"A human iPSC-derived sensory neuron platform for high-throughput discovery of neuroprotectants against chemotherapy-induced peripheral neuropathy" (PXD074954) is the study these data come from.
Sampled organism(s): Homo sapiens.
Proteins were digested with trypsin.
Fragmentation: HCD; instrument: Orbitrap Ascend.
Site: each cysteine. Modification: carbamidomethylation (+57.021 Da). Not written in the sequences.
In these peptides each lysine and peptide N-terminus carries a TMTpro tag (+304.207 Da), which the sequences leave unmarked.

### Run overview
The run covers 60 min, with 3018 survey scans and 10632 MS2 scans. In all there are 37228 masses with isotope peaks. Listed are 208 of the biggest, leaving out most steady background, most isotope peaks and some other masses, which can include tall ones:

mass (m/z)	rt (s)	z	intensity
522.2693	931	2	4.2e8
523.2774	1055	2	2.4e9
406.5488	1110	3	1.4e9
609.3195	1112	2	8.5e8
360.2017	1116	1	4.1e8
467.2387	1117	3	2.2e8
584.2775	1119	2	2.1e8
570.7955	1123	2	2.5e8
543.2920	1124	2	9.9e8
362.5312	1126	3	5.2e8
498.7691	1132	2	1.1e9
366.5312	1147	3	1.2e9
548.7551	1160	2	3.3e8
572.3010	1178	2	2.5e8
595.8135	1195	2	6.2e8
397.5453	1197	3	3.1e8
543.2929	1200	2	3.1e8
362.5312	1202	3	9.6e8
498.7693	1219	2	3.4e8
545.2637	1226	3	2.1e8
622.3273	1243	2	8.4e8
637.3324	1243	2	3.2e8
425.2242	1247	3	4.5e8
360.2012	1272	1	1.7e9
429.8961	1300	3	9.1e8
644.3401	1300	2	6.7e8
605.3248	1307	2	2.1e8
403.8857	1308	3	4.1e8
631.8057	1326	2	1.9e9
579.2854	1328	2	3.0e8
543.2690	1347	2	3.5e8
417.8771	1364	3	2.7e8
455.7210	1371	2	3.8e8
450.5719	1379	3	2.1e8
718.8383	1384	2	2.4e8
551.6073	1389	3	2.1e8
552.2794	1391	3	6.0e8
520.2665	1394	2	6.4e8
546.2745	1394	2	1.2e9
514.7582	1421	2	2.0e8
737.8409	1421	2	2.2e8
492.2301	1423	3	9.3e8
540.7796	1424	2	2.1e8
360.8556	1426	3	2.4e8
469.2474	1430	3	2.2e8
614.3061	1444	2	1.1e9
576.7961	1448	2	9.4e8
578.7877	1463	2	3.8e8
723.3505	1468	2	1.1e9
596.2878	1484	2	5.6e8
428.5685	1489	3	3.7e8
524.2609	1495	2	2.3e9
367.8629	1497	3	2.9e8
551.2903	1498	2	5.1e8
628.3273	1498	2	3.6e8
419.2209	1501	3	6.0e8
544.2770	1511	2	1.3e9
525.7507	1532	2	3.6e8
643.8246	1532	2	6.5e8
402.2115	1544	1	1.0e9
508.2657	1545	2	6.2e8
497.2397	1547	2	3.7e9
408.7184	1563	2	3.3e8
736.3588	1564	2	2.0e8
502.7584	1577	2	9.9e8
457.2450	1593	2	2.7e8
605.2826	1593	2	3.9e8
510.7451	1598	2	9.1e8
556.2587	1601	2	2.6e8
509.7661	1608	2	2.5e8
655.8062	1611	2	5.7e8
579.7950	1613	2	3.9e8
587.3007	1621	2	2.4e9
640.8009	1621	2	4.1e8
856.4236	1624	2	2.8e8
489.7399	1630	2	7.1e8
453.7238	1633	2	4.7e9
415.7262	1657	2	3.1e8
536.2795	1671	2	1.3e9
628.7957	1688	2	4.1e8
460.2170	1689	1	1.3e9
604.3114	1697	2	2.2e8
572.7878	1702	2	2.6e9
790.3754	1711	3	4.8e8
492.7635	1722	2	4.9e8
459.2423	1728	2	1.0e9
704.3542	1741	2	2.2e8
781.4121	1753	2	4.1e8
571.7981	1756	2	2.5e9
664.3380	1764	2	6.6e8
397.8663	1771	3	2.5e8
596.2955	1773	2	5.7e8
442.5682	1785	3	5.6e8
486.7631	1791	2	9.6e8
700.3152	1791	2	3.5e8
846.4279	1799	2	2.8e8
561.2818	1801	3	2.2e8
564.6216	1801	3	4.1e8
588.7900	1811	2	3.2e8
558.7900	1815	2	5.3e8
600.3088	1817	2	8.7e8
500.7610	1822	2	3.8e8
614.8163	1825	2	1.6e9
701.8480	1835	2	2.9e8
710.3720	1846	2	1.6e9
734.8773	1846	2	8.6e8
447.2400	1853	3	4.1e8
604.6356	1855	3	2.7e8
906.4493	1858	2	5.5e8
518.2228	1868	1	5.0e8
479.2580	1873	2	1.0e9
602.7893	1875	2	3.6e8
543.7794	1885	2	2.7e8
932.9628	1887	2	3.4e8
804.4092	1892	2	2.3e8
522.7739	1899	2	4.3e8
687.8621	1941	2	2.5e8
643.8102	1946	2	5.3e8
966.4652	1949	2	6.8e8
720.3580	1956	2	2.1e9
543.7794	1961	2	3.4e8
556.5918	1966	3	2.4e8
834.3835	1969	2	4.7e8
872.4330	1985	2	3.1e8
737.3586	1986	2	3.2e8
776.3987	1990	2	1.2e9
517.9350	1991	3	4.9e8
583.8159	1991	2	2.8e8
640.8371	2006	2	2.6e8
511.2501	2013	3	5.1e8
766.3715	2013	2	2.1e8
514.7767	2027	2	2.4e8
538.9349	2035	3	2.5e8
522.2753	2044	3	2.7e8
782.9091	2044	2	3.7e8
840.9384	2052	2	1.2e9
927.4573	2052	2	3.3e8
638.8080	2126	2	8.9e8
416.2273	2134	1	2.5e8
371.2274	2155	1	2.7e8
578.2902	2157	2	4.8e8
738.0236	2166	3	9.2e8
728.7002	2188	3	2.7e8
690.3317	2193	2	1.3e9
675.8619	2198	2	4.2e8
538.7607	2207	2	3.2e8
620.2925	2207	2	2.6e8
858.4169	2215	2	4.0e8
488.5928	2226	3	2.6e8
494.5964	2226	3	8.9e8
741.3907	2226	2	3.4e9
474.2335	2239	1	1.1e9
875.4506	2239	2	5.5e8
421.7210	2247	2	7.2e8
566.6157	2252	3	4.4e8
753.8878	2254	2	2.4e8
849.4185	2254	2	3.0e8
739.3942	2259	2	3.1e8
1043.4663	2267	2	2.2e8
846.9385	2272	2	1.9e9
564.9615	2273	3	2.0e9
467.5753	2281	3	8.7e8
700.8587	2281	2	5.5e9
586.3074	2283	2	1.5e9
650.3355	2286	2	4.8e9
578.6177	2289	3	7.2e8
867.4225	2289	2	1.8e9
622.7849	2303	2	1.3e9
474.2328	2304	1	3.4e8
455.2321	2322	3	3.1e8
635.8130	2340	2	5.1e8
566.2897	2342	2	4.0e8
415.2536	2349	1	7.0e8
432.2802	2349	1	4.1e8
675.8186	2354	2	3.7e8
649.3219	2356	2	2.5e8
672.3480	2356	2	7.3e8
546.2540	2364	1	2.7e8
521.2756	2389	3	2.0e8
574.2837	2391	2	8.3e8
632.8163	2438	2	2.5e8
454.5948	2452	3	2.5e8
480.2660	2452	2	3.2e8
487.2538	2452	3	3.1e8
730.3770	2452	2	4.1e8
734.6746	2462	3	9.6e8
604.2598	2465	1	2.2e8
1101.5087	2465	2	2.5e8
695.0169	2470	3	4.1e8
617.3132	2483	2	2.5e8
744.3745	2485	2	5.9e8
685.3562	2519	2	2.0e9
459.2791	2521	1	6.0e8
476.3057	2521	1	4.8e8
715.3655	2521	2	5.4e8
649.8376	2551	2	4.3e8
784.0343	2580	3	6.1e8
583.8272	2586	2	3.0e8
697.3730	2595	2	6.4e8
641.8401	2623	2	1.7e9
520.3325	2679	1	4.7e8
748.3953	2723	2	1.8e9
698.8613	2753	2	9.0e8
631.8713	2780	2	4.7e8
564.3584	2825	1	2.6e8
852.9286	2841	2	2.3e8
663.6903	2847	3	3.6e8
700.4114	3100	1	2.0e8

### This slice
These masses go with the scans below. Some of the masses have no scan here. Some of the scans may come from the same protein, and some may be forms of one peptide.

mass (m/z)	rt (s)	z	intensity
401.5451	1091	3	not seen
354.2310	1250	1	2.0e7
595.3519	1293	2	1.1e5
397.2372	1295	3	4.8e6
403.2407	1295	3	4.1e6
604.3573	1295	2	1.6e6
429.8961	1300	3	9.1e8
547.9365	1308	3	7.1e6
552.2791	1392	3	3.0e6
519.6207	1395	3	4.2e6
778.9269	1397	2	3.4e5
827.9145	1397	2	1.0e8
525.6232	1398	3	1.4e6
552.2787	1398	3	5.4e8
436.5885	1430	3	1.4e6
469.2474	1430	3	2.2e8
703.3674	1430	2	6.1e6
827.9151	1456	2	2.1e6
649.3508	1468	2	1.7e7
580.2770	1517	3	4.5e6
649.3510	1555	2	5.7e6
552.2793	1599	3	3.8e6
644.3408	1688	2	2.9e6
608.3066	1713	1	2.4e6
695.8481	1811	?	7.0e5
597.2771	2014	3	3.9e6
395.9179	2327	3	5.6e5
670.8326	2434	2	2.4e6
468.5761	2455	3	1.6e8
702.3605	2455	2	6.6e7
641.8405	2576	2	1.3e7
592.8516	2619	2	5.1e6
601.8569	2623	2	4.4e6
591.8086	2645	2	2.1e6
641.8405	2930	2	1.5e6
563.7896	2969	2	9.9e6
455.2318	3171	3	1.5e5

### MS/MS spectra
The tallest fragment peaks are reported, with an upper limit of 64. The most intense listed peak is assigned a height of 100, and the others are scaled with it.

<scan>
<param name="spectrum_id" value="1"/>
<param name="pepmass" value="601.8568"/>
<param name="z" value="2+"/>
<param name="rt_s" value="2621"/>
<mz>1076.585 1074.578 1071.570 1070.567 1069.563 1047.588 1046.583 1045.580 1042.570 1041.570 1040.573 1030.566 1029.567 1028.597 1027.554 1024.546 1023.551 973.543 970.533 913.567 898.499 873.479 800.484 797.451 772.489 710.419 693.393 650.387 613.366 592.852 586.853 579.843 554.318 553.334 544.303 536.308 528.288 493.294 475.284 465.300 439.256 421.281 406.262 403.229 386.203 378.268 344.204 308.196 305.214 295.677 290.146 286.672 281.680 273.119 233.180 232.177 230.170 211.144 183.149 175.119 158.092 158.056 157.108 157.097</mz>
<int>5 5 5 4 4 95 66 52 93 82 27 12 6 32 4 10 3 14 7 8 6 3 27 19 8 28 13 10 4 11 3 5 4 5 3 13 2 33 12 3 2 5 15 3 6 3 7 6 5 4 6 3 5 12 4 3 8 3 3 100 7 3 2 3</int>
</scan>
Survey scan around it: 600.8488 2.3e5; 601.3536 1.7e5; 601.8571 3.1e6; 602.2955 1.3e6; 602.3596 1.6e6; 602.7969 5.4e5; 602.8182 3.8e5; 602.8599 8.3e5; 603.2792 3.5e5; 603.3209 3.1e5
Candidate: TSPPLLDR, probability 99%
Fragment assignments:
m/z 175.119: y1
m/z 493.294: b2
m/z 1028.597: b7
m/z 710.419: y6
m/z 800.484: b5
m/z 797.451: y7
m/z 406.262: b1
m/z 536.308: internal-PPLLD
m/z 693.393: y6-NH3
m/z 475.284: b2-H2O
m/z 273.119: y2-NH3
m/z 592.852: p-H2O++
m/z 913.567: b6
m/z 772.489: a5
m/z 158.092: y1-NH3
m/z 386.203: y3-NH3
m/z 308.196: internal-PPL
m/z 290.146: y2
m/z 421.281: internal-PPLL
m/z 305.214: intact tag
m/z 613.366: y5
m/z 403.229: y3
m/z 465.300: a2
m/z 378.268: a1
m/z 439.256: internal-PLLD
m/z 157.108: y1-H2O

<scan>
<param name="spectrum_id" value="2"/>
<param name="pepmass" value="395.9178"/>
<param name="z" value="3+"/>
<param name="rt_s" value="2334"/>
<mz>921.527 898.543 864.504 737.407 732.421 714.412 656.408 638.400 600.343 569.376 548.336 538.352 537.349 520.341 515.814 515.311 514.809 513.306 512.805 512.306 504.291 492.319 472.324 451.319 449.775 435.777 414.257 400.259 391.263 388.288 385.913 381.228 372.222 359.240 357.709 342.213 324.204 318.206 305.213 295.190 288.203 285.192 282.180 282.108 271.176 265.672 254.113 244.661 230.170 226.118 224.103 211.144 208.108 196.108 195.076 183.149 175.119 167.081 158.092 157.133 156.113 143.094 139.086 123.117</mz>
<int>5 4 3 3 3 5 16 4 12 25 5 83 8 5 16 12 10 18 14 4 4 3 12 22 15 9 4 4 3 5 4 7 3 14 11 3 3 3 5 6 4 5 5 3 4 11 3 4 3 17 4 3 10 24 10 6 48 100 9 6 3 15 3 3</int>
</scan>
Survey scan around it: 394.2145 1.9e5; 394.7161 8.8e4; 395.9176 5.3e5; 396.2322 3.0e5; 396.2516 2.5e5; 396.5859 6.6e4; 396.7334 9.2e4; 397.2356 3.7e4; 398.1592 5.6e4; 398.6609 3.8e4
Candidate: S[Dehydrated]RSPLAIR, probability 85%; alternatively none of these, probability 15%
Fragment assignments:
m/z 175.119: y1
m/z 569.376: y5
m/z 513.306: b2-NH3
m/z 656.408: y6
m/z 449.775: b6++
m/z 359.240: y3
m/z 472.324: y4
m/z 600.343: b3-NH3
m/z 265.672: b2++
m/z 158.092: y1-NH3
m/z 305.213: intact tag
m/z 282.180: internal-PLA
m/z 285.192: y5++
m/z 638.400: y6-H2O
m/z 271.176: y2-NH3
m/z 288.203: y2
m/z 898.543: b6
m/z 414.257: b5++
m/z 342.213: y3-NH3

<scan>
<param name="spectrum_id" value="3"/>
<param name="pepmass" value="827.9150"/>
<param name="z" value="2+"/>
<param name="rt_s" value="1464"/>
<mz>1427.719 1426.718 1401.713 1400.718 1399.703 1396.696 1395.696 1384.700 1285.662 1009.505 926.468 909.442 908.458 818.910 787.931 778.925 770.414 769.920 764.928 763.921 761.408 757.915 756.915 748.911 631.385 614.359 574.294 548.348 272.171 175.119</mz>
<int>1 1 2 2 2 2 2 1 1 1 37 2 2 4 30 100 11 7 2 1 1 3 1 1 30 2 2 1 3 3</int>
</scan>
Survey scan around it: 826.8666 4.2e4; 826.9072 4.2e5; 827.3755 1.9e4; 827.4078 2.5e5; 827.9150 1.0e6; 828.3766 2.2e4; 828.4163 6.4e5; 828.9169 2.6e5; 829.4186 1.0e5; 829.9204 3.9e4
Candidate: SRT[Phospho]PPSAPSQSR, probability 90%
Fragment assignments:
m/z 778.925: p-H3PO4++
m/z 926.468: y9
m/z 631.385: b3-H3PO4
m/z 818.910: p-H2O++
m/z 175.119: y1
m/z 908.458: y9-H2O
m/z 909.442: y9-NH3
m/z 574.294: y5
m/z 548.348: b2
m/z 1009.505: y10-H3PO4

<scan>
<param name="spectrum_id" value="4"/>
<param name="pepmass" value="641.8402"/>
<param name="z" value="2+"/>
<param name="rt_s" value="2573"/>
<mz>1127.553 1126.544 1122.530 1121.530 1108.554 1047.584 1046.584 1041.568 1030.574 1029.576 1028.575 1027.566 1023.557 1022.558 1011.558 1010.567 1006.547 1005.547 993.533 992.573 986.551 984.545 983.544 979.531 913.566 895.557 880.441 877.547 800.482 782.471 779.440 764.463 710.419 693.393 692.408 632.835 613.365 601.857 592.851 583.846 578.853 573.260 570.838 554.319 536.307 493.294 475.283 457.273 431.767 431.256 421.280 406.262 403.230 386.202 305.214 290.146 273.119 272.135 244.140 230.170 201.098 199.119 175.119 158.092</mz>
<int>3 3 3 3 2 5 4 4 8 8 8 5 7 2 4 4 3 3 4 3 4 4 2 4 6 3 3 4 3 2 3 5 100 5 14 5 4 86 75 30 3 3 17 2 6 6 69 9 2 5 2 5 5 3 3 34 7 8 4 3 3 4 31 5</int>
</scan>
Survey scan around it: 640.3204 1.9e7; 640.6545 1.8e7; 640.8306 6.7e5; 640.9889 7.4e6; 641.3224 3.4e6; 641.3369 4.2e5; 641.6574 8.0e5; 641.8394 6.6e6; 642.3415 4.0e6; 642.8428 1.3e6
Against scan 1, this peptide measures about 79.97 Da heavier. Shared peaks include that scan's b1, y1, y2, y3, y5 and y6. Moved by the same mass: that scan's b2 to 573.260, b5 to 880.441, b6 to 993.533, b7 to 1108.554.
Candidate: TS[Phospho]PPLLDR, probability 99%
Fragment assignments:
m/z 710.419: y6
m/z 592.851: p-H3PO4++
m/z 475.283: b2-H3PO4
m/z 290.146: y2
m/z 175.119: y1
m/z 692.408: y6-H2O
m/z 272.135: y2-H2O
m/z 273.119: y2-NH3
m/z 536.307: internal-PPLLD
m/z 693.393: y6-NH3
m/z 158.092: y1-NH3
m/z 632.835: p-H2O++
m/z 406.262: b1
m/z 403.230: y3
m/z 613.365: y5
m/z 993.533: b6
m/z 895.557: b6-H3PO4
m/z 880.441: b5
m/z 779.440: y7-H3PO4
m/z 573.260: b2
m/z 305.214: intact tag
m/z 386.202: y3-NH3
m/z 782.471: b5-H3PO4
m/z 1108.554: b7
m/z 421.280: internal-PPLL

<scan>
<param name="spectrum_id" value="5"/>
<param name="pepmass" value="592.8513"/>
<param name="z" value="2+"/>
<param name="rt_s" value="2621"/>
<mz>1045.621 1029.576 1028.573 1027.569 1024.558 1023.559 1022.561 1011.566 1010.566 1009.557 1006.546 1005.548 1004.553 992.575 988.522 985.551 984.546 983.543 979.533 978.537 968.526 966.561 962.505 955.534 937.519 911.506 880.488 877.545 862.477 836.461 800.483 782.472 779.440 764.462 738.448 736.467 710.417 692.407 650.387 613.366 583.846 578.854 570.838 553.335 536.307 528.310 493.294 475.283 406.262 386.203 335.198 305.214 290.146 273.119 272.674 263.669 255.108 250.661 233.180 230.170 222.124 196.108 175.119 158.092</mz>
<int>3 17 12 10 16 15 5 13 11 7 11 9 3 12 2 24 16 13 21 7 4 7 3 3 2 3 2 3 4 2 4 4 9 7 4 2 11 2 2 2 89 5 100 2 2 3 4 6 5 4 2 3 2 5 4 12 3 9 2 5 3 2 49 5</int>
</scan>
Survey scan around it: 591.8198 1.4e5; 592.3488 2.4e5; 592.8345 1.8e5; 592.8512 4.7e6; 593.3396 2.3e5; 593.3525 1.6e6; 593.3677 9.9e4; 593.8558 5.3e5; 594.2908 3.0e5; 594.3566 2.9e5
Relative to scan 1, this peptide measures about 18.01 Da lighter. The peaks in common include that scan's b1, y1, y2, y5 and y6. Moved by the same mass: that scan's b2 to 475.283, b5 to 782.472, y7 to 779.440.
Candidate: TS[Dehydrated]PPLLDR, probability 80%; alternatively none of these, probability 20%
Fragment assignments:
m/z 583.846: p-H2O++
m/z 175.119: y1
m/z 992.575: b7-H2O
m/z 710.417: y6
m/z 779.440: y7
m/z 764.462: b5-H2O
m/z 475.283: b2
m/z 158.092: y1-NH3
m/z 406.262: b1
m/z 273.119: y2-NH3
m/z 386.203: y3-NH3
m/z 782.472: b5
m/z 877.545: b6-H2O
m/z 305.214: intact tag
m/z 536.307: internal-PPLLD
m/z 613.366: y5
m/z 290.146: y2
m/z 692.407: y6-H2O

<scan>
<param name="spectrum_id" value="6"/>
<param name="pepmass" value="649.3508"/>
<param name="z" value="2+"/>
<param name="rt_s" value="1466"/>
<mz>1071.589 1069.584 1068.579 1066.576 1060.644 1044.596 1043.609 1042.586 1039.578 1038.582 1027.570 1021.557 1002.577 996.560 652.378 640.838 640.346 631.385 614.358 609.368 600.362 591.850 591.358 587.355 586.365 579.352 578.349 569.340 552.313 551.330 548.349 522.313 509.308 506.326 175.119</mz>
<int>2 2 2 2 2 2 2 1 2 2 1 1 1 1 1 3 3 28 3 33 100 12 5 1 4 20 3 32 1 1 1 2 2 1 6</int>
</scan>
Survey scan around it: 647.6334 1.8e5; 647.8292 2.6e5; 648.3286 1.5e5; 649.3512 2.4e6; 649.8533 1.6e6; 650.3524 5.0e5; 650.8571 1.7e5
Candidate: SRT[Phospho]PPVTR, probability 90%
Fragment assignments:
m/z 600.362: p-H3PO4++
m/z 569.340: y5
m/z 631.385: b3-H3PO4
m/z 175.119: y1
m/z 640.838: p-NH3++
m/z 640.346: p-H2O++
m/z 552.313: y5-NH3
m/z 548.349: b2
m/z 652.378: y6-H3PO4
m/z 551.330: y5-H2O

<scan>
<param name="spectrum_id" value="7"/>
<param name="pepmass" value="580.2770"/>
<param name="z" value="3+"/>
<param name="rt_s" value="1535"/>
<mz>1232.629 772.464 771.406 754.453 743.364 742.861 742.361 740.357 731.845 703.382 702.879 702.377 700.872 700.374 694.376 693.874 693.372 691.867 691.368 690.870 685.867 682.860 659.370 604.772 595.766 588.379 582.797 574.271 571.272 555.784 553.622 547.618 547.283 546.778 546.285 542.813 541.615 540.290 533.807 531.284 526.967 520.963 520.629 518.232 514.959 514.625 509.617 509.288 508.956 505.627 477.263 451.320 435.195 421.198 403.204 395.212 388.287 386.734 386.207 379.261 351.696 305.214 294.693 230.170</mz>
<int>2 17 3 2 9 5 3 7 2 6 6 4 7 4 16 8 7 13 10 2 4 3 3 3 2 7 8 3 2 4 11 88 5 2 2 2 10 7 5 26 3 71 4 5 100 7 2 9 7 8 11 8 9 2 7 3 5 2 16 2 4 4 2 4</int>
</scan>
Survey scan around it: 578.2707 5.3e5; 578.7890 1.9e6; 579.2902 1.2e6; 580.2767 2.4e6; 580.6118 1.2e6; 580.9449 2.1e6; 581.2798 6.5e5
Candidate: GDS[Phospho]RS[Phospho]PSHK, probability 99%
Fragment assignments:
m/z 547.618: p-H3PO4+++
m/z 772.464: y4
m/z 477.263: b2
m/z 435.195: b5-H3PO4++
m/z 451.320: y1
m/z 582.797: y7-H3PO4++
m/z 588.379: y2
m/z 351.696: b4-H3PO4++
m/z 305.214: intact tag
m/z 574.271: p-H2O+++
m/z 546.285: b3-H3PO4
m/z 386.734: y4++
m/z 754.453: y4-H2O
m/z 294.693: y2++
m/z 595.766: b8-H3PO4++

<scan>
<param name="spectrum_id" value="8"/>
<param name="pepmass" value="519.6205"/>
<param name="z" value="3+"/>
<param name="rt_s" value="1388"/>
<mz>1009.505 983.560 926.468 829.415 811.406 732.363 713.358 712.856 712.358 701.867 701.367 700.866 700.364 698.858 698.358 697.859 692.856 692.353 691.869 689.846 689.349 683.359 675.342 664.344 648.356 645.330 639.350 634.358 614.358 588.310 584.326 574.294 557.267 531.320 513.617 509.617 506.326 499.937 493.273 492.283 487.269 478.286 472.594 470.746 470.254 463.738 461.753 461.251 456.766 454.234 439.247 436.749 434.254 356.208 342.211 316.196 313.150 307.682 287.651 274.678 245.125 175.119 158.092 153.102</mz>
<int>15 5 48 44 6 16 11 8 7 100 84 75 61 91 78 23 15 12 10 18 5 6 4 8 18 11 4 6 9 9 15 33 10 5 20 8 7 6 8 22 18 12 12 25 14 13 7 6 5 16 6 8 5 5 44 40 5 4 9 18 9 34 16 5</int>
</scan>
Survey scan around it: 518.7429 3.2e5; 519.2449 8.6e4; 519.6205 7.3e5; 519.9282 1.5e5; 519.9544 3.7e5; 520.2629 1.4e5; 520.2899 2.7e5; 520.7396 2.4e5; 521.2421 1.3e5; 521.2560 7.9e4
Relative to scan 3, this peptide measures about 97.98 Da lighter. Shared peaks include scan 3's y1, y5 and y9.
Candidate: SRT[Dehydrated]PPSAPSQSR, probability 90%
Fragment assignments:
m/z 926.468: y9
m/z 829.415: y8
m/z 316.196: b3++
m/z 175.119: y1
m/z 574.294: y5
m/z 492.283: b7++
m/z 513.617: p-H2O+++
m/z 274.678: b2++
m/z 648.356: b10++
m/z 158.092: y1-NH3
m/z 732.363: y7
m/z 1009.505: y10
m/z 584.326: b9++
m/z 463.738: y9++
m/z 645.330: y6
m/z 691.869: b11++
m/z 557.267: y5-NH3
m/z 245.125: y2-NH3
m/z 287.651: y5++
m/z 614.358: b3-NH3
m/z 683.359: b11-NH3++
m/z 811.406: y8-H2O
m/z 356.208: b4-NH3++
m/z 313.150: internal-PSQ
m/z 531.320: b2-NH3
m/z 456.766: b6++
m/z 434.254: internal-RT[Dehydrated]PP
m/z 983.560: b7
m/z 307.682: b3-NH3++
m/z 639.350: b10-H2O++

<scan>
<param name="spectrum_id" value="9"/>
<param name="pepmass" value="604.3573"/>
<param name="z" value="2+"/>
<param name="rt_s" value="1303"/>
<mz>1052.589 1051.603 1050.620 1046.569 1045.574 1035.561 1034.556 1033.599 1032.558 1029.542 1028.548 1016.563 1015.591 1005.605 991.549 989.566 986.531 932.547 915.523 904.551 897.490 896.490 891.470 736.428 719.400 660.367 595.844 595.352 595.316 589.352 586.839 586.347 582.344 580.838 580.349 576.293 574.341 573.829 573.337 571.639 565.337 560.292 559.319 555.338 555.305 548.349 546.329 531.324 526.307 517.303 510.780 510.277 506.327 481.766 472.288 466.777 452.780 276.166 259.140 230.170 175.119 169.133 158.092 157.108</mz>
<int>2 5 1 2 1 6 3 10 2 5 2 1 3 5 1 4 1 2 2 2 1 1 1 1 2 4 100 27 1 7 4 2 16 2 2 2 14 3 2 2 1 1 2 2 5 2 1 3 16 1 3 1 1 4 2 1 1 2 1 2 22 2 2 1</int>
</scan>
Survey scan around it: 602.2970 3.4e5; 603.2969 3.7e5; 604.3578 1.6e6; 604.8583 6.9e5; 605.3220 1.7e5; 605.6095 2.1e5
Candidate: SRTSPVTR, probability 98%
Fragment assignments:
m/z 595.844: p-NH3++
m/z 595.352: p-H2O++
m/z 175.119: y1
m/z 1033.599: b7
m/z 1005.605: a7
m/z 660.367: y6
m/z 531.324: b2-NH3
m/z 1015.591: b7-H2O
m/z 472.288: y4
m/z 719.400: b4-NH3
m/z 932.547: b6
m/z 904.551: a6
m/z 915.523: b6-NH3
m/z 158.092: y1-NH3
m/z 276.166: y2
m/z 548.349: b2
m/z 559.319: y5
m/z 1016.563: b7-NH3
m/z 517.303: b7++
m/z 466.777: b6++
m/z 259.140: y2-NH3
m/z 736.428: b4
m/z 157.108: y1-H2O

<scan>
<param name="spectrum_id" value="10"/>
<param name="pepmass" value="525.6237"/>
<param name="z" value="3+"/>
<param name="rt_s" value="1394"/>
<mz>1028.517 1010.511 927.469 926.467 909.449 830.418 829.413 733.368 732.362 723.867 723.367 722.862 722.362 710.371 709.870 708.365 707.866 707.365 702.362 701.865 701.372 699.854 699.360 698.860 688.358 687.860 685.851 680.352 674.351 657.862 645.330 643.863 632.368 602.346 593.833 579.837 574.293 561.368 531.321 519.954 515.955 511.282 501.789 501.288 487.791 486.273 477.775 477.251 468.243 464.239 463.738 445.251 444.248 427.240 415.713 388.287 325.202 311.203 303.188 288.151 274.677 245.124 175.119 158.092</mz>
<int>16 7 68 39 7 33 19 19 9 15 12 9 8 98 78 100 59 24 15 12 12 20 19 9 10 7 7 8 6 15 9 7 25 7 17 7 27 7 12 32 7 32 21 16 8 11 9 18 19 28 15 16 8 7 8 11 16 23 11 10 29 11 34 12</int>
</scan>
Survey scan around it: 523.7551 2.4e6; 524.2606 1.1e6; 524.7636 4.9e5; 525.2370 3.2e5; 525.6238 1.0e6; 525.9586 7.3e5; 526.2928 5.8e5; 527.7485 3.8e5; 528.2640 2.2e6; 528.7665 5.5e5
Relative to scan 8, the neutral mass is about 18.01 Da heavier. Recurring here: that scan's b2++, y1, y5, y6, y7, y8, y9 and y9++. Shifted by that mass, divided by the ion's charge: that scan's b3++ to 325.202, b7++ to 501.288.
Candidate: SRTPPSAPSQSR, probability 99%
Fragment assignments:
m/z 926.467: y9
m/z 175.119: y1
m/z 274.677: b2++
m/z 574.293: y5
m/z 632.368: b3-NH3
m/z 829.413: y8
m/z 325.202: b3++
m/z 501.288: b7++
m/z 463.738: y9++
m/z 531.321: b2-NH3
m/z 158.092: y1-NH3
m/z 245.124: y2-NH3
m/z 645.330: y6
m/z 732.362: y7
m/z 909.449: y9-NH3

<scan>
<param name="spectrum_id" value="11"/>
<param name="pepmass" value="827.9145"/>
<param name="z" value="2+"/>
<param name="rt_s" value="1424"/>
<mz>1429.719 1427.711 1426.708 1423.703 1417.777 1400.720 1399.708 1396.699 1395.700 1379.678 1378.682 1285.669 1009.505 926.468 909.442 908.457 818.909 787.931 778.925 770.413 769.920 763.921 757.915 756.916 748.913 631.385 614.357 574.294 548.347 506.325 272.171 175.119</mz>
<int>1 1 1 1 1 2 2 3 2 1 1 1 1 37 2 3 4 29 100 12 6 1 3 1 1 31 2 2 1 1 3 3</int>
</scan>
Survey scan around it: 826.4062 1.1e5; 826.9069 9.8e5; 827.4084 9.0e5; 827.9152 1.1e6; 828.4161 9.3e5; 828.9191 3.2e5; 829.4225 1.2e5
The same precursor as scan 3. Recurring here: scan 3's b2, y1, y5 and y9.
Candidate: SRT[Phospho]PPSAPSQSR, probability 90%
Fragment assignments:
m/z 778.925: p-H3PO4++
m/z 926.468: y9
m/z 631.385: b3-H3PO4
m/z 818.909: p-H2O++
m/z 908.457: y9-H2O
m/z 175.119: y1
m/z 909.442: y9-NH3
m/z 574.294: y5
m/z 548.347: b2
m/z 1009.505: y10-H3PO4

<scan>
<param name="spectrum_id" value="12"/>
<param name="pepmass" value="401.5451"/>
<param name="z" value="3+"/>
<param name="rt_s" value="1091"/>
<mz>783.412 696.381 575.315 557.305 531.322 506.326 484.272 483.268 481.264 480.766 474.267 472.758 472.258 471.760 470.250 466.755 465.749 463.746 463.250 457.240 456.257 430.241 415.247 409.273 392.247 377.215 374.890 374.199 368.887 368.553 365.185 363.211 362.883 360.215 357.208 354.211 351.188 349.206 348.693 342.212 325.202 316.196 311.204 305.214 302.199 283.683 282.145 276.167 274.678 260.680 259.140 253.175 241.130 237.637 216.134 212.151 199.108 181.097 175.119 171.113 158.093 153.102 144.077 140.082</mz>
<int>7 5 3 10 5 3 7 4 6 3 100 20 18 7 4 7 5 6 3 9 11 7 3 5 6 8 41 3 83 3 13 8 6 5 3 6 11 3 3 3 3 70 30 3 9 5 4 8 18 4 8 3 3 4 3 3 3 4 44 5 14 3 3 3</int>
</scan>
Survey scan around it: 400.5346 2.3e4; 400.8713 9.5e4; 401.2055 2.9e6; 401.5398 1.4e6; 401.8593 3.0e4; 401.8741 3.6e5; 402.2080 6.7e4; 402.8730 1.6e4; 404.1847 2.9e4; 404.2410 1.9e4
Candidate: SRT[Phospho]PTTR, probability 99%
Fragment assignments:
m/z 474.267: y4
m/z 368.887: p-H3PO4+++
m/z 316.196: b3-H3PO4++
m/z 175.119: y1
m/z 274.678: b2++
m/z 158.093: y1-NH3
m/z 365.185: b3++
m/z 456.257: y4-H2O
m/z 557.305: y5-H3PO4
m/z 457.240: y4-NH3
m/z 259.140: y2-NH3
m/z 377.215: y3
m/z 276.167: y2
m/z 392.247: b1
m/z 531.322: b2-NH3
m/z 171.113: internal-PT-CO
m/z 237.637: y4++
m/z 181.097: internal-PT-H2O
m/z 357.208: y6-H3PO4++
m/z 305.214: intact tag
m/z 199.108: internal-PT
m/z 415.247: b5-H3PO4++

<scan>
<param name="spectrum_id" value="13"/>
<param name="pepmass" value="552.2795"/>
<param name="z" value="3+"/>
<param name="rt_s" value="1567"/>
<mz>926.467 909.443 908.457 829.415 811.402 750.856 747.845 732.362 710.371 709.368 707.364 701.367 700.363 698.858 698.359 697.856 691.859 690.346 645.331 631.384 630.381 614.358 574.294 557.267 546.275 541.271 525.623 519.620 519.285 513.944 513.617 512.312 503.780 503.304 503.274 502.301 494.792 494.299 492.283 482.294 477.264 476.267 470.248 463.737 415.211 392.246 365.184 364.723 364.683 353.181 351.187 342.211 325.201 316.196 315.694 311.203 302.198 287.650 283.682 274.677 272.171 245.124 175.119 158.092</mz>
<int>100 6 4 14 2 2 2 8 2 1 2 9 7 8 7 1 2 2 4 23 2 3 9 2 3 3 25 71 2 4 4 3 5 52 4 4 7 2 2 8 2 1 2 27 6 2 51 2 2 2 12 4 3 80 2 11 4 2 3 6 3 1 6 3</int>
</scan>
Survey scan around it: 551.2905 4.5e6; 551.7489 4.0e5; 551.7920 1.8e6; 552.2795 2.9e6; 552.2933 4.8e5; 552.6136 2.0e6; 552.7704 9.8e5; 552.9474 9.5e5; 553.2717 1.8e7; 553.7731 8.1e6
The same neutral mass as scan 3, in a different charge state, but 2 min later. Recurring here: that scan's y1, y5 and y9.
Candidate: SRT[Phospho]PPSAPSQSR, probability 99%
Fragment assignments:
m/z 926.467: y9
m/z 316.196: b3-H3PO4++
m/z 519.620: p-H3PO4+++
m/z 365.184: b3++
m/z 463.737: y9++
m/z 631.384: b3-H3PO4
m/z 829.415: y8
m/z 574.294: y5
m/z 701.367: a3
m/z 732.362: y7
m/z 415.211: y8++
m/z 175.119: y1
m/z 909.443: y9-NH3
m/z 274.677: b2++
m/z 645.331: y6
m/z 908.457: y9-H2O
m/z 546.275: p-H2O+++
m/z 158.092: y1-NH3
m/z 541.271: b7++
m/z 364.723: b4-H3PO4++
m/z 492.283: b7-H3PO4++
m/z 392.246: b1
m/z 557.267: y5-NH3
m/z 287.650: y5++
m/z 811.402: y8-H2O
m/z 353.181: internal-PPSA
m/z 245.124: y2-NH3

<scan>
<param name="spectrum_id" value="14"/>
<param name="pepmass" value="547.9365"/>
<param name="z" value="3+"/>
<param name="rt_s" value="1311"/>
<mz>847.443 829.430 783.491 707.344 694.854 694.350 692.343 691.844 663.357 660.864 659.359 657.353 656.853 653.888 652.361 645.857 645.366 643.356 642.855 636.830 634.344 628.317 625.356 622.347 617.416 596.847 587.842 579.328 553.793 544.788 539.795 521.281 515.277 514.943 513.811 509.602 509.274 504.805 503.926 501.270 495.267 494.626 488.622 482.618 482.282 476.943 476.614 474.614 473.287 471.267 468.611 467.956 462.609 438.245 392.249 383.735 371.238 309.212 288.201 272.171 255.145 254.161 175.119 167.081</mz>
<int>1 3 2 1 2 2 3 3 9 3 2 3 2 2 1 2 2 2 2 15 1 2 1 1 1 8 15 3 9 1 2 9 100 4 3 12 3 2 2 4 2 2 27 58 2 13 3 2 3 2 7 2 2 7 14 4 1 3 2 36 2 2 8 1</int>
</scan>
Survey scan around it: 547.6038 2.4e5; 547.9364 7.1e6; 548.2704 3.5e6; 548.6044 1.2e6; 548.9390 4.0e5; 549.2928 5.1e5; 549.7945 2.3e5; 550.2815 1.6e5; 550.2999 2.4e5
Candidate: RRPS[Phospho]PQPS[Phospho]PR, probability 99%
Fragment assignments:
m/z 515.277: p-H3PO4+++
m/z 272.171: y2
m/z 636.830: b8-H3PO4++
m/z 392.249: b4-H3PO4++
m/z 553.793: b6++
m/z 663.357: y6-H3PO4
m/z 175.119: y1
m/z 438.245: y4-H3PO4
m/z 309.212: b2++
m/z 504.805: b6-H3PO4++
m/z 255.145: y2-NH3
m/z 783.491: b4-H3PO4
m/z 254.161: y2-H2O
m/z 617.416: b2
m/z 544.788: b6-H2O++

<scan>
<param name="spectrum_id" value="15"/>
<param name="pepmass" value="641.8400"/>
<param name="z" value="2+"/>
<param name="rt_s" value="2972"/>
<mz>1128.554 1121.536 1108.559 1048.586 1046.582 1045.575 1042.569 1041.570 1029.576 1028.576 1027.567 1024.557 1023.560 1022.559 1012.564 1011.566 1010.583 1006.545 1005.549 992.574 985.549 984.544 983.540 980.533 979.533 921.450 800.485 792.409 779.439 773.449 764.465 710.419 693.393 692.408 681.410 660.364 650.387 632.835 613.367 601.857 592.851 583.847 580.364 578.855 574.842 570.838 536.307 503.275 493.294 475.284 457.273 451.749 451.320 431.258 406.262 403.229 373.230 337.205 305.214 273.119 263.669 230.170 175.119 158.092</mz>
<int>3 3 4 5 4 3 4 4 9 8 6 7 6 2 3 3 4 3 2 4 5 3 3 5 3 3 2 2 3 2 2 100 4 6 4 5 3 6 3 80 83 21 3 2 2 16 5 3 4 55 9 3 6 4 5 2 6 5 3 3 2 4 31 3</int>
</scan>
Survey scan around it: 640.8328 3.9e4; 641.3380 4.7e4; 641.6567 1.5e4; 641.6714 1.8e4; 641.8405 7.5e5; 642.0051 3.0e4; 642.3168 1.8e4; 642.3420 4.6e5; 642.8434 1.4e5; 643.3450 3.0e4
The same precursor as scan 4, but 7 min later. The peaks in common include that scan's b1, b7, y1, y3, y5 and y6.
Candidate: TS[Phospho]PPLLDR, probability 99%
Fragment assignments:
m/z 710.419: y6
m/z 592.851: p-H3PO4++
m/z 475.284: b2-H3PO4
m/z 175.119: y1
m/z 692.408: y6-H2O
m/z 632.835: p-H2O++
m/z 536.307: internal-PPLLD
m/z 406.262: b1
m/z 1108.559: b7
m/z 1010.583: b7-H3PO4
m/z 693.393: y6-NH3
m/z 305.214: intact tag
m/z 158.092: y1-NH3
m/z 779.439: y7-H3PO4
m/z 273.119: y2-NH3
m/z 613.367: y5
m/z 403.229: y3

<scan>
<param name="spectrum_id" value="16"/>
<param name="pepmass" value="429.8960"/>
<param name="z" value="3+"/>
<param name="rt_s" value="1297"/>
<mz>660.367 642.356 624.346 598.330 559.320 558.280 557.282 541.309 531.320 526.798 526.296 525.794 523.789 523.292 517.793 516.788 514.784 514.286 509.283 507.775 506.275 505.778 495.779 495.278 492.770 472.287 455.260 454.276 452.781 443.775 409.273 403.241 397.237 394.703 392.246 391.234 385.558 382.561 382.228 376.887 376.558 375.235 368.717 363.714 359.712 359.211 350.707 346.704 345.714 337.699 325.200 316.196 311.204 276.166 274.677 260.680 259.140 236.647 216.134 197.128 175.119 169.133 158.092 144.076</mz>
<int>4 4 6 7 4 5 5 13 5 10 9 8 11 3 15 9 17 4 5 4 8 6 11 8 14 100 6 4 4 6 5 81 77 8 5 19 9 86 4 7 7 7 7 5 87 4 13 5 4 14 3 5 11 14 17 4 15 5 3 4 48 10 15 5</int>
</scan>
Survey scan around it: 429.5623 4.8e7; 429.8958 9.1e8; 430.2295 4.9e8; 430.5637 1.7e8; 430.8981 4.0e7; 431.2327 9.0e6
Relative to scan 9, this peptide measures about 79.97 Da heavier. The peaks in common include that scan's y1, y2 and y4. Moved by the same mass, divided by the ion's charge: scan 9's b7++ to 557.282.
Candidate: SRTS[Phospho]PVTR, probability 75%; alternatively SRT[Phospho]SPVTR, probability 25%
The doubt is over which residue is modified.
Fragment assignments (first sequence):
m/z 472.287: y4
m/z 359.712: b4-H3PO4++
m/z 397.237: p-H3PO4+++
m/z 175.119: y1
m/z 274.677: b2++
m/z 259.140: y2-NH3
m/z 158.092: y1-NH3
m/z 276.166: y2
m/z 541.309: y5-H3PO4
m/z 169.133: internal-PV-CO
m/z 375.235: y3
m/z 455.260: y4-NH3
m/z 392.246: b1
m/z 531.320: b2-NH3
m/z 236.647: y4++
m/z 557.282: b7++
m/z 316.196: b3-H2O++
m/z 197.128: internal-PV
m/z 454.276: y4-H2O
m/z 642.356: y6-H3PO4
m/z 325.200: b3++

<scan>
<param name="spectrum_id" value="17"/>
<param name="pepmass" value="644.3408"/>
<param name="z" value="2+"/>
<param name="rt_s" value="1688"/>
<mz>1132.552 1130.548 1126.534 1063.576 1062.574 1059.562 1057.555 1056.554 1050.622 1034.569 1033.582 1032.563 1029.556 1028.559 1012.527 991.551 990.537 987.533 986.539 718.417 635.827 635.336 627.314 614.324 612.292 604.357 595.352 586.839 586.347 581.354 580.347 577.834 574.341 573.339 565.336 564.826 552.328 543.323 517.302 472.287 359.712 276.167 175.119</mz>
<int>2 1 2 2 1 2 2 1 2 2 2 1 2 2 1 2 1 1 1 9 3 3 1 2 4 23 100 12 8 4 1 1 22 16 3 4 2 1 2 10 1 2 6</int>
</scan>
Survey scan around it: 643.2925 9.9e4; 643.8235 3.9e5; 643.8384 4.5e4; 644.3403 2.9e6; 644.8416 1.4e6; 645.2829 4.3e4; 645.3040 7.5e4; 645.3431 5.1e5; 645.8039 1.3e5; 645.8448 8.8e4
Against scan 9, the neutral mass is about 79.97 Da heavier. Recurring here: scan 9's y1, y2 and y4. Moved by the same mass: scan 9's b6 to 1012.527.
Candidate: SRTS[Phospho]PVTR, probability 60%; alternatively S[Phospho]RTSPVTR, probability 25%; alternatively SRT[Phospho]SPVTR, probability 5%
The doubt is over which residue is modified.
Fragment assignments (first sequence):
m/z 595.352: p-H3PO4++
m/z 472.287: y4
m/z 718.417: b4-H3PO4
m/z 175.119: y1
m/z 635.336: p-H2O++
m/z 635.827: p-NH3++
m/z 276.167: y2
m/z 1012.527: b6
m/z 359.712: b4-H3PO4++

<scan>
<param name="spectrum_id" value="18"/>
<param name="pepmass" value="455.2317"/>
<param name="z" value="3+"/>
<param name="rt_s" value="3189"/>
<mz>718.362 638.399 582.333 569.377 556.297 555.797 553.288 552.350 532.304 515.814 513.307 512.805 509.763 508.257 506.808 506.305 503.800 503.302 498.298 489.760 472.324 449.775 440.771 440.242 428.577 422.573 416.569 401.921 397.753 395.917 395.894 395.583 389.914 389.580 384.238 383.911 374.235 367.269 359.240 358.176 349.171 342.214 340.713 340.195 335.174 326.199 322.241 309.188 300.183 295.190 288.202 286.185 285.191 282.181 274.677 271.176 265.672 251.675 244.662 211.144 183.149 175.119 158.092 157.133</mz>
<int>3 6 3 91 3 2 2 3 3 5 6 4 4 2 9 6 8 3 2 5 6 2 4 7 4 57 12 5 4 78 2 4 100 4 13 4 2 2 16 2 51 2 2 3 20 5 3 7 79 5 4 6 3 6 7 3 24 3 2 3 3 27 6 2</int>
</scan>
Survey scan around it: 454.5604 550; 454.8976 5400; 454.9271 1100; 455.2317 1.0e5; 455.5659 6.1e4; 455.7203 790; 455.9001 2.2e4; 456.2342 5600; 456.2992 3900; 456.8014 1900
Relative to scan 2, the neutral mass is about 177.94 Da heavier. Shared peaks include scan 2's y1, y2, y3, y4, y5 and y5++.
Candidate: S[Phospho]RS[Phospho]PLAIR, probability 99%
Fragment assignments:
m/z 569.377: y5
m/z 422.573: p-H3PO4+++
m/z 349.171: b3-H3PO4++
m/z 175.119: y1
m/z 265.672: b2-H3PO4++
m/z 359.240: y3
m/z 638.399: y6-H3PO4
m/z 282.181: internal-PLA
m/z 472.324: y4
m/z 158.092: y1-NH3
m/z 489.760: b6-H3PO4++
m/z 288.202: y2
m/z 397.753: y7-H3PO4++
m/z 271.176: y2-NH3
m/z 718.362: y6-H2O
m/z 285.191: y5++
m/z 552.350: y5-NH3
m/z 342.214: y3-NH3

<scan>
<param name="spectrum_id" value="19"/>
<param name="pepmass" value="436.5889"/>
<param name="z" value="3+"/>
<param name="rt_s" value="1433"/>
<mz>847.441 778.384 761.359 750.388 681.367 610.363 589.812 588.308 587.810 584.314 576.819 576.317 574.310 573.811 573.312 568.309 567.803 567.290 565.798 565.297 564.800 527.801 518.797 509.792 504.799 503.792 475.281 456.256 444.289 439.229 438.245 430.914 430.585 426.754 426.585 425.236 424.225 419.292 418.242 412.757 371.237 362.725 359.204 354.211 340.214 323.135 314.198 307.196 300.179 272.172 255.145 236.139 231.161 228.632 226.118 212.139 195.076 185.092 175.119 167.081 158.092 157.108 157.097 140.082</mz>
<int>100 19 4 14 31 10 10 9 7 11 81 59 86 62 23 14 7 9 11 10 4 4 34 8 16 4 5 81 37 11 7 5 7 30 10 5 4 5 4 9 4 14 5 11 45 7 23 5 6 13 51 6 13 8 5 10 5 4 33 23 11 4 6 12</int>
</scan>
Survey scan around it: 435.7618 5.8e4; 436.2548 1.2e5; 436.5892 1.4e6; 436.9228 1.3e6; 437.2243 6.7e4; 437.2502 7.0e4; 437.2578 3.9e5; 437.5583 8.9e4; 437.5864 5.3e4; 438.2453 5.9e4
Candidate: RPS[Dehydrated]PQPSPR, probability 90%
Fragment assignments:
m/z 847.441: y8
m/z 456.256: y4
m/z 255.145: y2-NH3
m/z 518.797: b7++
m/z 175.119: y1
m/z 681.367: y6
m/z 426.754: b5++
m/z 314.198: b3++
m/z 167.081: internal-PS[Dehydrated]
m/z 362.725: b4++
m/z 750.388: y7
m/z 272.172: y2
m/z 231.161: b1++
m/z 439.229: y4-NH3
m/z 158.092: y1-NH3
m/z 354.211: b4-NH3++
m/z 584.314: y5
m/z 610.363: b3-NH3
m/z 567.290: y5-NH3
m/z 509.792: b7-H2O++
m/z 228.632: y4++
m/z 438.245: y4-H2O
m/z 430.585: p-H2O+++
m/z 157.097: internal-PS-CO
m/z 475.281: b6++
m/z 226.118: internal-PQ
m/z 359.204: y3
m/z 430.914: p-NH3+++
m/z 157.108: y1-H2O
m/z 418.242: b5-NH3++
m/z 424.225: y8++
m/z 185.092: internal-PS

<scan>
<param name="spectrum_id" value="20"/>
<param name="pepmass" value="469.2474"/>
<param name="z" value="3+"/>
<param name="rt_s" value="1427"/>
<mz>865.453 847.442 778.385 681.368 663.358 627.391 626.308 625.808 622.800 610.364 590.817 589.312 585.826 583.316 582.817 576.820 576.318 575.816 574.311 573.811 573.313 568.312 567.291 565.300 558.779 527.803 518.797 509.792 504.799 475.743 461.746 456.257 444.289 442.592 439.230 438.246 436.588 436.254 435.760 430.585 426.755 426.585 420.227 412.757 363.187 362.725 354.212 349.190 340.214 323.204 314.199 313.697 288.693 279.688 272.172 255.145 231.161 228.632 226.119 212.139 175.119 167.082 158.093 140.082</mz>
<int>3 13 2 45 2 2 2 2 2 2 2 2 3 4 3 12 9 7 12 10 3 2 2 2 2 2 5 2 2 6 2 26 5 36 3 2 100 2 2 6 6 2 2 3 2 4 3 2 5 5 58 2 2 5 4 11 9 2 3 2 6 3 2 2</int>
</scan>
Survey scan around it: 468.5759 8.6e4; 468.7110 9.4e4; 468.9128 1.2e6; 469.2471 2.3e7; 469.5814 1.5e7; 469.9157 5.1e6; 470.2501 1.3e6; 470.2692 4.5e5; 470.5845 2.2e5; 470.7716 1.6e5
Compared with scan 19, this peptide measures about 97.98 Da heavier. Recurring here: scan 19's b1++, y1, y2, y4, y4++ and y6. Shifted by that mass, divided by the ion's charge: that scan's b3++ to 363.187, b5++ to 475.743.
Candidate: RPS[Phospho]PQPSPR, probability 99%
Fragment assignments:
m/z 436.588: p-H3PO4+++
m/z 314.199: b3-H3PO4++
m/z 681.368: y6
m/z 456.257: y4
m/z 847.442: y8-H3PO4
m/z 255.145: y2-NH3
m/z 231.161: b1++
m/z 175.119: y1
m/z 475.743: b5++
m/z 426.755: b5-H3PO4++
m/z 518.797: b7-H3PO4++
m/z 279.688: b2++
m/z 272.172: y2
m/z 362.725: b4-H3PO4++
m/z 439.230: y4-NH3
m/z 226.119: internal-PQ
m/z 363.187: b3++
m/z 158.093: y1-NH3
m/z 438.246: y4-H2O
m/z 558.779: b7-H2O++
m/z 627.391: b3-H3PO4
m/z 228.632: y4++
m/z 663.358: y6-H2O
m/z 567.291: y5-NH3

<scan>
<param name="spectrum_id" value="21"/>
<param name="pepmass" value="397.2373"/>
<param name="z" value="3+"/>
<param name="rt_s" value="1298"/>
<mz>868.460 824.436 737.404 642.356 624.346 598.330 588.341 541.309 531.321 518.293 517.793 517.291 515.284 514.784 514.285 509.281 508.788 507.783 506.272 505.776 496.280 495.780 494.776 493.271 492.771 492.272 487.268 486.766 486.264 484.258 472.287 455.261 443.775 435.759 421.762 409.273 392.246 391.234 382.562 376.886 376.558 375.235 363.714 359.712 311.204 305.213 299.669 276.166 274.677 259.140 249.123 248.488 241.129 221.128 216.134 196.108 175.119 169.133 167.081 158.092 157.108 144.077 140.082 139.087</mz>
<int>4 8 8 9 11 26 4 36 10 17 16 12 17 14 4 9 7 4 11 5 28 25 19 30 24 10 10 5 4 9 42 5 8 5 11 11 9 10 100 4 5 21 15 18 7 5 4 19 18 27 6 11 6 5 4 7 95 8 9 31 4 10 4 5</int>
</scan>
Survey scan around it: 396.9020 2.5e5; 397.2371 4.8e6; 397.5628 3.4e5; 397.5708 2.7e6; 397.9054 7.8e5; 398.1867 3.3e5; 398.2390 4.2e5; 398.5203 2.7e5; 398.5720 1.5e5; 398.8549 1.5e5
Against scan 9, the neutral mass is about 18.01 Da lighter. Recurring here: scan 9's y1, y2 and y4. Moved by the same mass: scan 9's y5 to 541.309, y6 to 642.356.
Candidate: SRTS[Dehydrated]PVTR, probability 85%; alternatively SRT[Dehydrated]SPVTR, probability 5%
The doubt is over which residue is modified.
Fragment assignments (first sequence):
m/z 175.119: y1
m/z 472.287: y4
m/z 541.309: y5
m/z 158.092: y1-NH3
m/z 259.140: y2-NH3
m/z 375.235: y3
m/z 276.166: y2
m/z 359.712: b4++
m/z 274.677: b2++
m/z 624.346: y6-H2O
m/z 391.234: p-H2O+++
m/z 531.321: b2-NH3
m/z 642.356: y6
m/z 392.246: b1
m/z 305.213: intact tag
m/z 455.261: y4-NH3
m/z 157.108: y1-H2O

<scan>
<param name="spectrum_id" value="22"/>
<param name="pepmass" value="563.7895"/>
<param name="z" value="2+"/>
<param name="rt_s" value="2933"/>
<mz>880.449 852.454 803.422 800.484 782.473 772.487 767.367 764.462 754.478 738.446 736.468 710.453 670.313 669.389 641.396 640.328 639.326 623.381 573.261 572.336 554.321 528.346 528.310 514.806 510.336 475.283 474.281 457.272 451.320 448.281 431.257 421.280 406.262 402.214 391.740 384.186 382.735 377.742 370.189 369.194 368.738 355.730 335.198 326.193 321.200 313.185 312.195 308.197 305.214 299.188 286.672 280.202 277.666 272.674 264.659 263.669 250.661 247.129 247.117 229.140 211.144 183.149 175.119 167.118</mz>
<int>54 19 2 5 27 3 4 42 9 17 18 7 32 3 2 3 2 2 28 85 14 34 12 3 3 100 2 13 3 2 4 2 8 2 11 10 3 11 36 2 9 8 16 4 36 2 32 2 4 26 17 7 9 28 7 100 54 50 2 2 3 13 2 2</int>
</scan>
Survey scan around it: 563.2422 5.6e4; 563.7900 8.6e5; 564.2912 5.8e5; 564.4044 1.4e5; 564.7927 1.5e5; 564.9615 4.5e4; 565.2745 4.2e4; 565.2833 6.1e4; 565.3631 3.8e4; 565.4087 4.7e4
Relative to scan 15, the neutral mass is about 156.10 Da lighter. Recurring here: that scan's b1. Moved by the same mass: scan 15's y3 to 247.129 (y2 here), y6 to 554.321 (y5 here).
Candidate: TS[Phospho]PPLLD, probability 98%
Fragment assignments:
m/z 475.283: b2-H3PO4
m/z 572.336: b3-H3PO4
m/z 880.449: b5
m/z 247.129: y2
m/z 670.313: b3
m/z 573.261: b2
m/z 782.473: b5-H3PO4
m/z 852.454: a5
m/z 554.321: y5
m/z 406.262: b1
m/z 767.367: b4
m/z 305.214: intact tag
m/z 669.389: b4-H3PO4
m/z 514.806: p-H3PO4++
m/z 421.280: internal-PPLL
m/z 308.197: internal-PPL

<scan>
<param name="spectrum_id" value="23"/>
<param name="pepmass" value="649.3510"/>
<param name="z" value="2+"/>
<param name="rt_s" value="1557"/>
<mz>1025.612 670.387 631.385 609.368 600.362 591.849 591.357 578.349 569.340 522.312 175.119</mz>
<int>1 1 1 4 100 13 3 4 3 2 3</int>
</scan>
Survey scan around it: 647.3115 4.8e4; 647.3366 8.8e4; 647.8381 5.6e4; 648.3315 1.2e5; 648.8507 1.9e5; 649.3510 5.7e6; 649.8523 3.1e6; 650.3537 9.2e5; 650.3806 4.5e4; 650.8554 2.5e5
Candidate: S[Phospho]RTPPVTR, probability 85%; alternatively SRT[Phospho]PPVTR, probability 5%
The doubt is over which residue is modified.
Fragment assignments (first sequence):
m/z 600.362: p-H3PO4++
m/z 175.119: y1
m/z 569.340: y5
m/z 631.385: b3-H3PO4
m/z 1025.612: b7-H3PO4
m/z 670.387: y6

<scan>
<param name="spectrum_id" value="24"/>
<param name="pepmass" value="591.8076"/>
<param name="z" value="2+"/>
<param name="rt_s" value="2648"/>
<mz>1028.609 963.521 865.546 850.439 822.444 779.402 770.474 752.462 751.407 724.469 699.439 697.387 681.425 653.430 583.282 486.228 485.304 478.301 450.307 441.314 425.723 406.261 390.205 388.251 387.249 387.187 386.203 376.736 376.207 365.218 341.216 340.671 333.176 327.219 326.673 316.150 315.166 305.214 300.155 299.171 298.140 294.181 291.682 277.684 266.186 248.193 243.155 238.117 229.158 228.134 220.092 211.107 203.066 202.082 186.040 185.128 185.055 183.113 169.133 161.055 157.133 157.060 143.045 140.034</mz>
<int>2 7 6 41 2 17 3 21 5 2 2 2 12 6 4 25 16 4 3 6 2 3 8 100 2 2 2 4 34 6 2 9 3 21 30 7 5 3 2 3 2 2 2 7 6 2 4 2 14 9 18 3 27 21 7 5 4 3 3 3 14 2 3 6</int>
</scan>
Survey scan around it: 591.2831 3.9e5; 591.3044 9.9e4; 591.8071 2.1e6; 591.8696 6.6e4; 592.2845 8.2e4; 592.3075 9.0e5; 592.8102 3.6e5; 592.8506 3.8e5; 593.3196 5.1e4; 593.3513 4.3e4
Candidate: T[Phospho]PPVALNS, probability 99%
Fragment assignments:
m/z 850.439: b5
m/z 203.066: y2-NH3
m/z 486.228: b1
m/z 752.462: b5-H3PO4
m/z 202.082: y2-H2O
m/z 220.092: y2
m/z 779.402: b4
m/z 485.304: b2-H3PO4
m/z 681.425: b4-H3PO4
m/z 963.521: b6
m/z 316.150: y3-NH3
m/z 365.218: internal-PPVA
m/z 865.546: b6-H3PO4
m/z 751.407: a4
m/z 315.166: y3-H2O
m/z 478.301: internal-PPVAL
m/z 583.282: b2
m/z 299.171: internal-ALN
m/z 305.214: intact tag
m/z 333.176: y3
m/z 387.187: y4-NH3
m/z 822.444: a5
m/z 697.387: y7
m/z 294.181: internal-PPV
m/z 386.203: y4-H2O

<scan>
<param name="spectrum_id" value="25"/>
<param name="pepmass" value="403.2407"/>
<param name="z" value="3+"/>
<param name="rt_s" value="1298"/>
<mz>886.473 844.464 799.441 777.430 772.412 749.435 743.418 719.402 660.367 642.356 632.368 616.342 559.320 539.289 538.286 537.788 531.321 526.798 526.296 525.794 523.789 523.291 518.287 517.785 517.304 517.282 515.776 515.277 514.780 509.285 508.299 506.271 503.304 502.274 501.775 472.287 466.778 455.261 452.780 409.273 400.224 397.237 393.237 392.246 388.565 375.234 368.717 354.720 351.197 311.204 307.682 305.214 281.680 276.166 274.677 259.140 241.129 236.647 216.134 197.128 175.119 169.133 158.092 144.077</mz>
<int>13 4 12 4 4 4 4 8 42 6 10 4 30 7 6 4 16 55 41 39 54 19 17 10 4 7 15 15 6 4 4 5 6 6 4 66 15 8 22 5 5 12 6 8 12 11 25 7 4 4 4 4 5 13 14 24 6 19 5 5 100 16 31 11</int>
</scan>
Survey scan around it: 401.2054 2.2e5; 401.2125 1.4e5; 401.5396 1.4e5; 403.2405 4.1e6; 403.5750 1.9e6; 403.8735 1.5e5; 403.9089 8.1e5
The same neutral mass as scan 9, at another charge and at about the same time. Shared peaks include scan 9's b6++, b7++, y1, y2, y4, y5 and y6.
Candidate: SRTSPVTR, probability 99%
Fragment assignments:
m/z 175.119: y1
m/z 472.287: y4
m/z 660.367: y6
m/z 158.092: y1-NH3
m/z 559.320: y5
m/z 368.717: b4++
m/z 259.140: y2-NH3
m/z 236.647: y4++
m/z 531.321: b2-NH3
m/z 169.133: internal-PV-CO
m/z 466.778: b6++
m/z 274.677: b2++
m/z 276.166: y2
m/z 397.237: p-H2O+++
m/z 799.441: y7-NH3
m/z 375.234: y3
m/z 632.368: b3-NH3
m/z 392.246: b1
m/z 455.261: y4-NH3
m/z 719.402: b4-NH3
m/z 642.356: y6-H2O
m/z 197.128: internal-PV
m/z 400.224: y7-NH3++
m/z 517.304: b7++
m/z 508.299: b7-H2O++
m/z 305.214: intact tag

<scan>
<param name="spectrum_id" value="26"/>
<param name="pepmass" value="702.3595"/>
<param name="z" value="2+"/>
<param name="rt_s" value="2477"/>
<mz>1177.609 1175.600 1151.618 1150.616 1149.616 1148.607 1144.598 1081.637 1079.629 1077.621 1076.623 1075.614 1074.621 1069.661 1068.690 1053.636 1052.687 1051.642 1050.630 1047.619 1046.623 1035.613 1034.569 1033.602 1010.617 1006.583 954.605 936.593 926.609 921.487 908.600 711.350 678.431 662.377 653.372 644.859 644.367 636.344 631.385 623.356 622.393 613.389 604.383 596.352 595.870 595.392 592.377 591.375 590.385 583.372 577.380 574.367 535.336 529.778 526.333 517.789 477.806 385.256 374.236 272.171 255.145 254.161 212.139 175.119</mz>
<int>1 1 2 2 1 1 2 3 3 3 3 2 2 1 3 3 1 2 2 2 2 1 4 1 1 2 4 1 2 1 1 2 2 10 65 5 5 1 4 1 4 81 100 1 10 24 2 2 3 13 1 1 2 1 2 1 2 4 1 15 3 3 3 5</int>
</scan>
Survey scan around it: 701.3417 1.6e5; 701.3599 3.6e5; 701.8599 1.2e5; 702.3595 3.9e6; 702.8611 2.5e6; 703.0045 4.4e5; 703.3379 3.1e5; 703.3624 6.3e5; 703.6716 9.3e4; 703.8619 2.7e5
Candidate: S[Phospho]RT[Phospho]PLLPR, probability 99%
Fragment assignments:
m/z 653.372: p-H3PO4++
m/z 595.392: y5
m/z 272.171: y2
m/z 175.119: y1
m/z 385.256: y3
m/z 1034.569: b6-H3PO4
m/z 254.161: y2-H2O
m/z 255.145: y2-NH3
m/z 711.350: b3-H3PO4
m/z 678.431: y6-H3PO4
m/z 921.487: b5-H3PO4
m/z 517.789: b6-H3PO4++

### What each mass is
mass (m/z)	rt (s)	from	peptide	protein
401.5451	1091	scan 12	SRT[Phospho]PTTR	SRRM2
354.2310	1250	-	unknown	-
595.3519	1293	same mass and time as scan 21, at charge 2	SRTS[Dehydrated]PVTR (site uncertain)	SRRM2
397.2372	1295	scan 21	SRTS[Dehydrated]PVTR (site uncertain)	SRRM2
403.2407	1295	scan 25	SRTSPVTR	SRRM2
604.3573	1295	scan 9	SRTSPVTR	SRRM2
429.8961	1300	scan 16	SRTS[Phospho]PVTR (site uncertain)	SRRM2
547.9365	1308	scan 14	RRPS[Phospho]PQPS[Phospho]PR	SRRM2
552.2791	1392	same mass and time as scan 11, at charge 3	SRT[Phospho]PPSAPSQSR	SRRM2
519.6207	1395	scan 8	SRT[Dehydrated]PPSAPSQSR	SRRM2
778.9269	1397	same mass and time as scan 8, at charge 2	SRT[Dehydrated]PPSAPSQSR	SRRM2
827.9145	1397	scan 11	SRT[Phospho]PPSAPSQSR	SRRM2
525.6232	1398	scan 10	SRTPPSAPSQSR	SRRM2
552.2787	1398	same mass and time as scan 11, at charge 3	SRT[Phospho]PPSAPSQSR	SRRM2
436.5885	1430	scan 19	RPS[Dehydrated]PQPSPR	SRRM2
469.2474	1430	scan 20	RPS[Phospho]PQPSPR	SRRM2
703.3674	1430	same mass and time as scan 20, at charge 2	RPS[Phospho]PQPSPR	SRRM2
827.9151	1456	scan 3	SRT[Phospho]PPSAPSQSR	SRRM2
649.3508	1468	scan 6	SRT[Phospho]PPVTR	SRRM2
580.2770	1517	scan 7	GDS[Phospho]RS[Phospho]PSHK	SRRM2
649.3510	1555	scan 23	S[Phospho]RTPPVTR (site uncertain)	SRRM2
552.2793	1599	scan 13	SRT[Phospho]PPSAPSQSR	SRRM2
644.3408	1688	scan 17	SRTS[Phospho]PVTR (site uncertain)	SRRM2
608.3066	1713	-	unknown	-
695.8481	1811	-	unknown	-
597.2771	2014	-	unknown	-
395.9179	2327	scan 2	S[Dehydrated]RSPLAIR	SRRM2
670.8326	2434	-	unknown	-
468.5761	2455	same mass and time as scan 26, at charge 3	S[Phospho]RT[Phospho]PLLPR	SRRM2
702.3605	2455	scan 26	S[Phospho]RT[Phospho]PLLPR	SRRM2
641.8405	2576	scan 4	TS[Phospho]PPLLDR	SRRM2
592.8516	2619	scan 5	TS[Dehydrated]PPLLDR (uncertain)	SRRM2, if the peptide is right
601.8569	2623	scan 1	TSPPLLDR	SRRM2
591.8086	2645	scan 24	T[Phospho]PPVALNS	SRRM2
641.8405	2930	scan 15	TS[Phospho]PPLLDR	SRRM2
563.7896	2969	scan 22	TS[Phospho]PPLLD	SRRM2 (or a close relative)
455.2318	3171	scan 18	S[Phospho]RS[Phospho]PLAIR	SRRM2

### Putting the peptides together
- Scans 1, 2, 3, 4, 6, 7, 8, 9, 10, 11, 12, 13, 14, 15, 16, 17, 18, 19, 20, 21, 22, 23, 24, 25 and 26: 12 peptides of Serine/arginine repetitive matrix protein 2 (SRRM2, Q9UQ35). These scans cover residues 1925-1932, 1937-1943, 1984-1991, 2032-2039, 2044-2051, 2104-2111, 2397-2404, 2407-2418, 2699-2708 and 2725-2733 of its 2752 residues. 1 of the peptides could also come from a close relative. Scan 5 may belong here too.